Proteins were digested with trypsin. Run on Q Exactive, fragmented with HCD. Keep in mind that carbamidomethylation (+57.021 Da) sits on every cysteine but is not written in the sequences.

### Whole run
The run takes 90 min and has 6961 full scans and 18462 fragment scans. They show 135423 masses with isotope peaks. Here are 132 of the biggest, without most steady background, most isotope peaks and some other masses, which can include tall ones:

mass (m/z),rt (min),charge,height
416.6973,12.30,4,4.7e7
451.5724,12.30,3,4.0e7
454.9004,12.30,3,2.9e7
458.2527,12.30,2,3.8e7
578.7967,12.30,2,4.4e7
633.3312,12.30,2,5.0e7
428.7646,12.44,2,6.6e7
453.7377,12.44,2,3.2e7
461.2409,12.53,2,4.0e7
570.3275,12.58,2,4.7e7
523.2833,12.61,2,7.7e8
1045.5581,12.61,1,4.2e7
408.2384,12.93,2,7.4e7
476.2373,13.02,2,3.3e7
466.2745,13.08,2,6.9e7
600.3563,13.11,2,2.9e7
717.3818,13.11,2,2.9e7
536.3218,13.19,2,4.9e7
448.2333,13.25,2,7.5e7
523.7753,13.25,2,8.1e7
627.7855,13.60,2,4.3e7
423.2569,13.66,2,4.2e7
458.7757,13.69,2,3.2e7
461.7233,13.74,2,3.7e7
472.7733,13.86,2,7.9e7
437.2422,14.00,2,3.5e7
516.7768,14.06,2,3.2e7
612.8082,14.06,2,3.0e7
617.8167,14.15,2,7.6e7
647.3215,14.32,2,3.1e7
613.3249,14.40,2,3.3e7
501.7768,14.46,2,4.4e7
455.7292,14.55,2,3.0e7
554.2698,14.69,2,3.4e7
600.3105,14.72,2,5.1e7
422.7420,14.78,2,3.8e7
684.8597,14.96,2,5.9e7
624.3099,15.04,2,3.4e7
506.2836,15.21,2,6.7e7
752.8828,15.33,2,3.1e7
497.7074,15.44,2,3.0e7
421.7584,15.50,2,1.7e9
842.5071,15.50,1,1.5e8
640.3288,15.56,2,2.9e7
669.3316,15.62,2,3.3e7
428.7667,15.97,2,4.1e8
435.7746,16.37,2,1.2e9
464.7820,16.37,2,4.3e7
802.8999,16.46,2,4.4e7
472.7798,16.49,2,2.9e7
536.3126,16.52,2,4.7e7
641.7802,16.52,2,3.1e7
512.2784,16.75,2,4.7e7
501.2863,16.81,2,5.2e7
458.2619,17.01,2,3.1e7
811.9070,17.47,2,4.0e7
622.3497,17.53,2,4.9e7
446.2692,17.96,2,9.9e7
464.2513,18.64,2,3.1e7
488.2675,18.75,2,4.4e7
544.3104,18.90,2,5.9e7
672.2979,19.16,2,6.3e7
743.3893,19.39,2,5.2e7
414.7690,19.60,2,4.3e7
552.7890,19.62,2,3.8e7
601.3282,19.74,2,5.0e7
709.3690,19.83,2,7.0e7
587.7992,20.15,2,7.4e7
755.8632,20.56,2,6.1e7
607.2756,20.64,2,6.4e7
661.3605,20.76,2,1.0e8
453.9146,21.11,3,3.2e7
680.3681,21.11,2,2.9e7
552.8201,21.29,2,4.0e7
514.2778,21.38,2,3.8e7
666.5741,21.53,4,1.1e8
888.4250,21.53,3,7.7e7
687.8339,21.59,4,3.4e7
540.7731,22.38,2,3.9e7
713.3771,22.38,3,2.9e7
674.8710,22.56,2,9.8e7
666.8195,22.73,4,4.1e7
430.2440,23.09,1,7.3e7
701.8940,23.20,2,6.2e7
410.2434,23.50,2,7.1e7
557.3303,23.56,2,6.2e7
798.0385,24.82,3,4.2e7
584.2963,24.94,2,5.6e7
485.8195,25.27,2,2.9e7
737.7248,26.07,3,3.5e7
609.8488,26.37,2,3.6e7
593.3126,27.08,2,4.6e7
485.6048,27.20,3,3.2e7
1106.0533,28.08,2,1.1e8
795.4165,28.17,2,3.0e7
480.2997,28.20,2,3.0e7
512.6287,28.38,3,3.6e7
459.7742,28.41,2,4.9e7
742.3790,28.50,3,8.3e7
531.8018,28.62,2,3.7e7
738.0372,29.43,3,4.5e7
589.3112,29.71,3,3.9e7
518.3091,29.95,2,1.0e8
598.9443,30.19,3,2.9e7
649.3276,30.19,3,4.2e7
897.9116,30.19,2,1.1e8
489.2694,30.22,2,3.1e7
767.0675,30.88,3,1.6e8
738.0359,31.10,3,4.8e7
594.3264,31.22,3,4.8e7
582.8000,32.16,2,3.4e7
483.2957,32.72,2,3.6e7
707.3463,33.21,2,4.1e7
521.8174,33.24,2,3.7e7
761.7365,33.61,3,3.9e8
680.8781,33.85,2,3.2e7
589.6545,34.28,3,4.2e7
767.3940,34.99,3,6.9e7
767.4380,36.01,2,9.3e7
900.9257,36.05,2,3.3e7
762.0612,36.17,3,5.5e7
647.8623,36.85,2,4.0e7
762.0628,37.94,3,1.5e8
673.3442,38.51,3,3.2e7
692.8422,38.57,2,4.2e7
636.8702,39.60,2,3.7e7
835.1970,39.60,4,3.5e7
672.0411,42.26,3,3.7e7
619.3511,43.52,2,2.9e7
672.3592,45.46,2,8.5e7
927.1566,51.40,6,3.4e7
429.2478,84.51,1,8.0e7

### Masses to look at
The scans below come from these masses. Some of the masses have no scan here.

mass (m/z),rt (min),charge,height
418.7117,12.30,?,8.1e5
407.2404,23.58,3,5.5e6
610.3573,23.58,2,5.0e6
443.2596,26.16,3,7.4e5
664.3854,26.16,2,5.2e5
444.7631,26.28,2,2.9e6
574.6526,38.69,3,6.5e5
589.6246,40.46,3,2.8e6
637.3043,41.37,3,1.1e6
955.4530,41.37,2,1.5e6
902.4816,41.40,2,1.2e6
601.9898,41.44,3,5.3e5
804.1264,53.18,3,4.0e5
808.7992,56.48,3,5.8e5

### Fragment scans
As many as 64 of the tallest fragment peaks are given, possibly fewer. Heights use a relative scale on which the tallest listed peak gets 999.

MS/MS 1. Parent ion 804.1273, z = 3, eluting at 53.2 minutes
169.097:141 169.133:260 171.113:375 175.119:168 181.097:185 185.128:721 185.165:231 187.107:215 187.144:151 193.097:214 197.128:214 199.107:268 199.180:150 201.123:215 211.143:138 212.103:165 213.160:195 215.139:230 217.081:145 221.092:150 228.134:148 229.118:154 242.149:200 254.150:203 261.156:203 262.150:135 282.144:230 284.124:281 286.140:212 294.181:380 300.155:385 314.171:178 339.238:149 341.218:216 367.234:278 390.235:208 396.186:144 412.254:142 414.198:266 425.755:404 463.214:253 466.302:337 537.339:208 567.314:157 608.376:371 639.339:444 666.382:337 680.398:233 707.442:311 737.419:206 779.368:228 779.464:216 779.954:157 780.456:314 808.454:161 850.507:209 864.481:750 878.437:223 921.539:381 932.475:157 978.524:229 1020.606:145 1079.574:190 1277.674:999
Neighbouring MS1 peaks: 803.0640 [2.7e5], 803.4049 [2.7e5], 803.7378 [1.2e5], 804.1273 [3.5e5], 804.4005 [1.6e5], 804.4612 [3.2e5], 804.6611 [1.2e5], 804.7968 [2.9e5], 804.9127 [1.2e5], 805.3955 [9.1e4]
Peak labels: b2 171.11, int(VAA) 242.15, b3-H2O 282.14, int(PTS) 286.14, y2 294.18, b3 300.16, int(GLVA) 341.22, y3-NH3 390.24, int(PTTN) 414.20, b6 567.31, y12++ 639.34, y6 666.38, b7 680.40, b8 779.46, b9 850.51, y8 864.48, b10 921.54, y9 978.52, b11 1020.61, y10 1079.57, y12 1277.67
Shortlist: {"VAEPIGLVAAVIPTTNPTSTAIFK": "secure, 99%"}

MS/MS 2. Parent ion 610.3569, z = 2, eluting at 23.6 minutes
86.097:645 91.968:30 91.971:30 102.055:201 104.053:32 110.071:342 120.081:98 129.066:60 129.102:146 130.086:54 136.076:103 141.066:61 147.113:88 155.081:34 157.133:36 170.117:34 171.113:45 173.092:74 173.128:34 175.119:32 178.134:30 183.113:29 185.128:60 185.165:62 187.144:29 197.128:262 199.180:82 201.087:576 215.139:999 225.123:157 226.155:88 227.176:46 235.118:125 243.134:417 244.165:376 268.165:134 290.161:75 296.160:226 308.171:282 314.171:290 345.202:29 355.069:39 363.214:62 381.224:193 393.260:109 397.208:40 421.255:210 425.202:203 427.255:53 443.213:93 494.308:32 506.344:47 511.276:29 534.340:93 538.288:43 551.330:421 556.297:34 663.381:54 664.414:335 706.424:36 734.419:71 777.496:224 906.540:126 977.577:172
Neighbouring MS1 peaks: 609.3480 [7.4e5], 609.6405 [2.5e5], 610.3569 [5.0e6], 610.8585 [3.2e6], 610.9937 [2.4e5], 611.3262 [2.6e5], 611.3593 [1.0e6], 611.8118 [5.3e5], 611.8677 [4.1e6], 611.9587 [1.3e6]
Peak labels: imm. L/I 86.10, a1 102.06, imm. H 110.07, y1-H2O 129.10, y1-NH3 130.09, y1 147.11, int(LA-CO) 157.13, int(IG) 171.11, int(AE-CO) 173.09, int(LA) 185.13, int(LI-CO) 199.18, int(AE) 201.09, a2 215.14, b2-H2O 225.12, y2-H2O 226.16, int(LI) 227.18, int(HP) 235.12, b2 243.13, y2 244.17, b3-H2O 296.16, int(GLH) 308.17, b3 314.17, y3-H2O 363.21, y3 381.22, int(IGLH) 421.26, b4-H2O 425.20, int(LAEL) 427.26, b4 443.21, y4 494.31, b5-H2O 538.29, y5 551.33, b5 556.30, y6 664.41, y7 777.50, y8 906.54, y9 977.58
Shortlist: {"ELAELIGLHPK": "secure, 99%"}

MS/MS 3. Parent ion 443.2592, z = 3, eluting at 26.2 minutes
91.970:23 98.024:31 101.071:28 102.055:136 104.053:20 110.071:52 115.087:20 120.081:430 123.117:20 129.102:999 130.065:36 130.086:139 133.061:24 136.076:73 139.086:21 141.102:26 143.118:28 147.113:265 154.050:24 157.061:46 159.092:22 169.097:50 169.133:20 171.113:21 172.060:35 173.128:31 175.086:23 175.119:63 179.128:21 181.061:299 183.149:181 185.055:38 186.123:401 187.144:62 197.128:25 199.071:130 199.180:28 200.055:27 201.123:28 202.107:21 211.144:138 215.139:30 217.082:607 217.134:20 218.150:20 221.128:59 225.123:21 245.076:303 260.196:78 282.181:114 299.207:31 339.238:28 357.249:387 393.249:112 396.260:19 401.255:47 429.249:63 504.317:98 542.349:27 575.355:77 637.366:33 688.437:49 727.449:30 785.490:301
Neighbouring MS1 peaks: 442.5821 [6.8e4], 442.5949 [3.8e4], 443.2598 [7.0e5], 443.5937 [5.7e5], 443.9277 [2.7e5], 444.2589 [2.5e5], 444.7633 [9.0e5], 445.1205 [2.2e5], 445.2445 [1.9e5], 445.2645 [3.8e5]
Peak labels: imm. E 102.06, imm. F 120.08, y1-H2O 129.10, y1-NH3 130.09, int(LG-CO) 143.12, y1 147.11, int(LG) 171.11, y3++ 179.13, int(PL-CO) 183.15, int(GK) 186.12, int(PL) 211.14, a2 217.08, b2 245.08, y2 260.20, int(PLA) 282.18, int(LGK) 299.21, y3-H2O 339.24, y3 357.25, y7++ 393.25, int(LGKP) 396.26, int(PLAF) 429.25, y4 504.32, y10++ 542.35, y5 575.36, y6 688.44, y7 785.49
Shortlist: {"DELGKPLAFPLK": "secure, 99%"}

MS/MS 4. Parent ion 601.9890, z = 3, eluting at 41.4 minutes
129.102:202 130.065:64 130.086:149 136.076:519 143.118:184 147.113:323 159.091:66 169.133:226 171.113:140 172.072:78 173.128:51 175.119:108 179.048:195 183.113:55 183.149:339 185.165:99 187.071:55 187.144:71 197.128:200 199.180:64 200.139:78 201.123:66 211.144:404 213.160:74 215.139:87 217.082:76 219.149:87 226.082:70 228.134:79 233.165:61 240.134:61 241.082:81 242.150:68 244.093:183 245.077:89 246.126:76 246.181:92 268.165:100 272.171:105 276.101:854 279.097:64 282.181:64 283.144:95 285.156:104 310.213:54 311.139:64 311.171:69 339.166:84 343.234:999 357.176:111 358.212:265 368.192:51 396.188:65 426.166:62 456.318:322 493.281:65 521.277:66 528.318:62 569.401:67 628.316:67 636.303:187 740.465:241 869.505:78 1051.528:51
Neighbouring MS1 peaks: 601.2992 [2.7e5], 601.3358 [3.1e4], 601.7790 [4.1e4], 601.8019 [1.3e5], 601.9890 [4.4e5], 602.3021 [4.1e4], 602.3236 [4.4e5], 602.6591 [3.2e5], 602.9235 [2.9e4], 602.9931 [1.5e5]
Peak labels: y1-H2O 129.10, y1-NH3 130.09, imm. Y 136.08, a2 143.12, y1 147.11, b2 171.11, y2 246.18, b3 268.17, int(APL) 282.18, int(GNI) 285.16, int(LPV) 310.21, y3 343.23, int(PLF) 358.21, int(FYD) 426.17, y4 456.32, int(PLFY) 521.28, b5 528.32, y5 569.40, int(PLFYD) 636.30, y7 740.47, y8 869.51
Shortlist: {"VAPLFYDEEGNILPVK": "secure, 99%"}

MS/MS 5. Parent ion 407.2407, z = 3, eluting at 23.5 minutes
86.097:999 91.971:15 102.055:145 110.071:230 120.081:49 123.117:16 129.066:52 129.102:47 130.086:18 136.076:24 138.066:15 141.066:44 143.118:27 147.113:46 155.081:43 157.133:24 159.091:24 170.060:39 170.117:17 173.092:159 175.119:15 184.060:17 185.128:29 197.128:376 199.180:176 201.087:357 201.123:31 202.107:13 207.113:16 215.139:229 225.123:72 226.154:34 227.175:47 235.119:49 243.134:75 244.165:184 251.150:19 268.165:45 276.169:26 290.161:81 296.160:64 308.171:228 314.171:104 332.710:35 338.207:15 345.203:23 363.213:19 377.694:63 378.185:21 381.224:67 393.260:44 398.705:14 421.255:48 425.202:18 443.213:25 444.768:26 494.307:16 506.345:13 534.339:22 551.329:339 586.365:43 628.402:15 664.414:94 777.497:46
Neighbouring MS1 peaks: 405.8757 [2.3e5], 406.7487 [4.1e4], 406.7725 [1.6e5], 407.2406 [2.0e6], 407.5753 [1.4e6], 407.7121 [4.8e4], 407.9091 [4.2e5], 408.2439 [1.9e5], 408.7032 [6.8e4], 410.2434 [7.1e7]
The same neutral mass as scan 2, at another charge and at about the same time. The peaks in common include scan 2's b4, y1, y2, y3, y4, y5, y6 and y7.
Peak labels: imm. L/I 86.10, a1 102.06, imm. H 110.07, y1-H2O 129.10, y1-NH3 130.09, y1 147.11, int(LA-CO) 157.13, int(AE-CO) 173.09, int(LA) 185.13, int(LI-CO) 199.18, int(AE) 201.09, a2 215.14, b2-H2O 225.12, y2-H2O 226.15, int(LI) 227.18, int(HP) 235.12, b2 243.13, y2 244.17, int(LH) 251.15, y5++ 276.17, b3-H2O 296.16, int(GLH) 308.17, b3 314.17, y6++ 332.71, y3-H2O 363.21, y3 381.22, int(IGLH) 421.26, b4-H2O 425.20, b4 443.21, y8-H2O++ 444.77, y4 494.31, y5 551.33, y6 664.41, y7 777.50
Shortlist: {"ELAELIGLHPK": "secure, 99%"}

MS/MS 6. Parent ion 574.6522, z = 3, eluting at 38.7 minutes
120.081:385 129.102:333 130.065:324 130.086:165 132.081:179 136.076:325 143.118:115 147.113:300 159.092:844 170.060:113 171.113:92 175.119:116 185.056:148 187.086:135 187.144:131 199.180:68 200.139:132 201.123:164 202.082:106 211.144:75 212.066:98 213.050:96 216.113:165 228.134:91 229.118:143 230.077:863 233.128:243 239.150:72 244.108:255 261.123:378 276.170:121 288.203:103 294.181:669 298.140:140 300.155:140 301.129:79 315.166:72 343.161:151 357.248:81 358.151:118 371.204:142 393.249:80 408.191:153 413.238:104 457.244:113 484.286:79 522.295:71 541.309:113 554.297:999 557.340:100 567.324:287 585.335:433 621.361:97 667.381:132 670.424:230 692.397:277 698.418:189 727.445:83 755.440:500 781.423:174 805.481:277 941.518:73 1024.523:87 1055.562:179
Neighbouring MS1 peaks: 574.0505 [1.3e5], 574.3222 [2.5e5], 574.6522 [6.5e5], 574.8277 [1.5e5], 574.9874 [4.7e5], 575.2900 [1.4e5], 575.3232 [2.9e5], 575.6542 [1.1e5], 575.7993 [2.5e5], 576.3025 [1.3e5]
Peak labels: no ion series assigned
Shortlist: not identified

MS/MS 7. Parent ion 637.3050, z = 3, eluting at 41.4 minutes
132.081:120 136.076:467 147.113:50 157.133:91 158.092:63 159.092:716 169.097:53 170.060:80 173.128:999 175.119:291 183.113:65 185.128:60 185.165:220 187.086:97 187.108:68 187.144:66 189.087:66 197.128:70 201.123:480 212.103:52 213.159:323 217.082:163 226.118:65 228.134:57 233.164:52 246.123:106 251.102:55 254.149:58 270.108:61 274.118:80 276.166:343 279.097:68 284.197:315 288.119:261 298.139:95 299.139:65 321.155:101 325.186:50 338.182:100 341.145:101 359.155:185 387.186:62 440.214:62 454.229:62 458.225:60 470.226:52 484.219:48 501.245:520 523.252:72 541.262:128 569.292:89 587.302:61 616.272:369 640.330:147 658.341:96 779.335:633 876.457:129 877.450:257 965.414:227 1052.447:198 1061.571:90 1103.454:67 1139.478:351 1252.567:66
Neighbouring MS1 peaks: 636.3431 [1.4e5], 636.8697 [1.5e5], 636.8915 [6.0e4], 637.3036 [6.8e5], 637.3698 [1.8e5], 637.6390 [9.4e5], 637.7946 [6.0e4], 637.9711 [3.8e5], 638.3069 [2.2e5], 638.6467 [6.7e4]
Peak labels: imm. Y 136.08, int(AI-CO) 157.13, y1-NH3 158.09, imm. W 159.09, int(VS-H2O) 169.10, a2 173.13, y1 175.12, b2-H2O 183.11, int(AI) 185.13, int(VS) 187.11, int(SE-CO) 189.09, b2 201.12, int(SE) 217.08, int(SW-CO) 246.12, int(YD-CO) 251.10, int(SEA-H2O) 270.11, int(SW) 274.12, int(YD) 279.10, int(SEA) 288.12, y2-NH3 321.16, y2 338.18, int(SEAA) 359.16, int(VSEA) 387.19, y3-NH3 484.22, y3 501.25, b6-H2O 569.29, b6 587.30, y4 616.27, b7-H2O 640.33, b7 658.34, y5 779.34, y6 965.41, y7 1052.45, y8 1139.48, y9 1252.57
Shortlist: {"TVVSEAAISSWYDYYR": "secure, 99%"}

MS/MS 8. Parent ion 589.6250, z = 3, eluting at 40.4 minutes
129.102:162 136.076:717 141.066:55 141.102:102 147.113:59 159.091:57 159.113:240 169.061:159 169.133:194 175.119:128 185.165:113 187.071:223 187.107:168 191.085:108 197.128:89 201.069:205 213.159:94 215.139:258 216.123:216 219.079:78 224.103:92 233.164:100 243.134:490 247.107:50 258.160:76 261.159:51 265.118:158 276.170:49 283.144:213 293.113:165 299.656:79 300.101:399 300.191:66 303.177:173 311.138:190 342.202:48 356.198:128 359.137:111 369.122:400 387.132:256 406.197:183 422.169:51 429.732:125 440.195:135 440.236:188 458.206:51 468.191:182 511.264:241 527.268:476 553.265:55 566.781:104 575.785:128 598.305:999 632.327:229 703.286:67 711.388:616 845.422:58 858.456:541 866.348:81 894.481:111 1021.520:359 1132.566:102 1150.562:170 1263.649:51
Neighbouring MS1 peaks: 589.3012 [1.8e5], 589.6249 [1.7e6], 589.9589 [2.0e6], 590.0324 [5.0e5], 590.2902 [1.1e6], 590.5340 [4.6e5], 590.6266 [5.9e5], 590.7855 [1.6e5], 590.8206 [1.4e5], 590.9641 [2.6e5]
Peak labels: imm. Y 136.08, int(SV-CO) 159.11, b2-H2O 169.06, y1 175.12, int(VL-CO) 185.17, b2 187.07, int(SV) 187.11, int(MS-CO) 191.09, int(MS-H2O) 201.07, int(VL) 213.16, int(LE-CO) 215.14, int(MS) 219.08, int(FI-CO) 233.16, int(LE) 243.13, int(FI) 261.16, int(EY-CO) 265.12, int(YF-CO) 283.14, int(EY) 293.11, y6++ 299.66, b3-H2O 300.10, int(SVL) 300.19, y3 303.18, int(YF) 311.14, int(VLE) 342.20, y7++ 356.20, b4-H2O 387.13, int(LEY) 406.20, y8++ 429.73, y4 440.24, y9++ 511.26, y5 527.27, int(LEYF) 553.27, y10-H2O++ 566.78, y10++ 575.79, y6 598.31, y11++ 632.33, y7 711.39, y8 858.46, y9 1021.52, y10 1150.56, y11 1263.65
Shortlist: {"EGMSVLEYFIASHGAR": "secure, 99%"}
Likely also present: MGYHVDYYPVSSLMEYFKK (4+), giving y1 147.11, b6 703.29, y6 845.42, b7 866.35, y9 1132.57

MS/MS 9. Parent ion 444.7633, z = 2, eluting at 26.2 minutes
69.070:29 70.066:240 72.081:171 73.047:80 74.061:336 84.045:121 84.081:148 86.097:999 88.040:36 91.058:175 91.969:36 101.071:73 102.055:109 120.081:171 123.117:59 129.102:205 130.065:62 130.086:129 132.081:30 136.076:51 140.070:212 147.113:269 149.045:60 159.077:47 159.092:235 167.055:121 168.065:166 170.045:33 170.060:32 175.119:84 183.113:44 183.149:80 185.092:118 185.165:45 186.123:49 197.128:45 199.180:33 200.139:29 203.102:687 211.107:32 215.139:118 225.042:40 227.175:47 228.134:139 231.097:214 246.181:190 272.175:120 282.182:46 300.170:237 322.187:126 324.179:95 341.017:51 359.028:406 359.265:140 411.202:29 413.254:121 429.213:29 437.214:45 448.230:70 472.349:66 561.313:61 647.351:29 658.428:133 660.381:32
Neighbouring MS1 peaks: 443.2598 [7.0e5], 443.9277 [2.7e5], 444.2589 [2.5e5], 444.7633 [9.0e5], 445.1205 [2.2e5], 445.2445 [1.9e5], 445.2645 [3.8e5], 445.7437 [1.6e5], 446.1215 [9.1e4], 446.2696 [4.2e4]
Peak labels: imm. V 72.08, a1 74.06, imm. E-H2O 84.05, imm. K-NH3 84.08, imm. L/I 86.10, imm. E 102.06, y1-H2O 129.10, y1-NH3 130.09, y1 147.11, imm. W 159.09, int(LL-CO) 199.18, a2 203.10, int(LL) 227.18, b2 231.10, y2 246.18, int(WL-CO) 272.18, int(WL) 300.17, y3 359.27, int(EWL-H2O) 411.20, int(WLL) 413.25, int(EWL) 429.21, y4 472.35, y5 658.43
Shortlist: {"TEWLLVK": "secure, 99%"}

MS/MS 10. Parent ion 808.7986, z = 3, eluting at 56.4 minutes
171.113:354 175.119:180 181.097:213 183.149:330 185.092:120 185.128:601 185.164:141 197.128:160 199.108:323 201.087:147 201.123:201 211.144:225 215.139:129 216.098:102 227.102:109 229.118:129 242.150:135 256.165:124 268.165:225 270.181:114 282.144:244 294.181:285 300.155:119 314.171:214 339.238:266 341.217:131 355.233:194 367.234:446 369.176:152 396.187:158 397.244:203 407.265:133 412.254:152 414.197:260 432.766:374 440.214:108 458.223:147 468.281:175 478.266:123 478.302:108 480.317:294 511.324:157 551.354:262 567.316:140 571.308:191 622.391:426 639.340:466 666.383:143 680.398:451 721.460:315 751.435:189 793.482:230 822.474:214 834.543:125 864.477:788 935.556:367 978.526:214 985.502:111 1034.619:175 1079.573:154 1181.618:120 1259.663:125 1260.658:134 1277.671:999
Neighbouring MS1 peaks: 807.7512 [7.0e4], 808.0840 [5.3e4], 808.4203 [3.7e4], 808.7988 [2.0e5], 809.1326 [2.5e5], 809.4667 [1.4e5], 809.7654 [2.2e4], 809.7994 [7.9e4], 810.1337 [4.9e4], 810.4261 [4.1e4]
Peak labels: no ion series assigned
Shortlist: no confident match

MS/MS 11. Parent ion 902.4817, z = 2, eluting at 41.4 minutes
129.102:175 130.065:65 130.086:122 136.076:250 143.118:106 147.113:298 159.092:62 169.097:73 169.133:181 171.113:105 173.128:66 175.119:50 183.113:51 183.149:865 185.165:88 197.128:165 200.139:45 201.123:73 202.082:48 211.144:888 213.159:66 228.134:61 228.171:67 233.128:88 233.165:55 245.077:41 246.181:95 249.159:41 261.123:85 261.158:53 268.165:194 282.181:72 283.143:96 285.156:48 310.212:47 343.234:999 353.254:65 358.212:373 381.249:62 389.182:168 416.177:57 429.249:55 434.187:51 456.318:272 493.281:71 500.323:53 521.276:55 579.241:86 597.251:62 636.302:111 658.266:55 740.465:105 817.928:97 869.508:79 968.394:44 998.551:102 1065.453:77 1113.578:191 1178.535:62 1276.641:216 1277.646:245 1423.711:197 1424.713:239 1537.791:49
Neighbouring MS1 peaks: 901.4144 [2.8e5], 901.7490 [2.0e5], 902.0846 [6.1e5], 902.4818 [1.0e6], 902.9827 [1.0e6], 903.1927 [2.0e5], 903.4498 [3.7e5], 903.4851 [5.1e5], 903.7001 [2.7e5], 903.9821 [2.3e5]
The same neutral mass as scan 4, in a different charge state and at about the same time. Shared peaks include scan 4's b2, b3, y1, y2, y3, y4, y7 and y8.
Peak labels: y1-H2O 129.10, y1-NH3 130.09, imm. Y 136.08, a2 143.12, y1 147.11, b2 171.11, y2-H2O 228.17, y2 246.18, b3 268.17, int(APL) 282.18, int(GNI) 285.16, int(LPV) 310.21, y3 343.23, a4 353.25, int(PLF) 358.21, b4 381.25, int(APLF) 429.25, y4 456.32, int(PLFY) 521.28, int(PLFYD) 636.30, y7 740.47, y8 869.51, y9 998.55, y10 1113.58, y11 1276.64, y11 isotope 1277.65, y12 1423.71, y12 isotope 1424.71
Shortlist: {"VAPLFYDEEGNILPVK": "secure, 99%"}

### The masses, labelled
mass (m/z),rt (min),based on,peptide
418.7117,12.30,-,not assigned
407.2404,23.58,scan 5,ELAELIGLHPK
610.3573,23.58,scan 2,ELAELIGLHPK
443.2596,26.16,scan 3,DELGKPLAFPLK
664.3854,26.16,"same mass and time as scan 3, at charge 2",DELGKPLAFPLK
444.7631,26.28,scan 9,TEWLLVK
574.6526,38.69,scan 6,not assigned
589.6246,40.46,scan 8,EGMSVLEYFIASHGAR
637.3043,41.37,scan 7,TVVSEAAISSWYDYYR
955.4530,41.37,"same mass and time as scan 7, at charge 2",TVVSEAAISSWYDYYR
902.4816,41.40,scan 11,VAPLFYDEEGNILPVK
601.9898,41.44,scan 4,VAPLFYDEEGNILPVK
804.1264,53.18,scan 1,VAEPIGLVAAVIPTTNPTSTAIFK
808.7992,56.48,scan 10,not assigned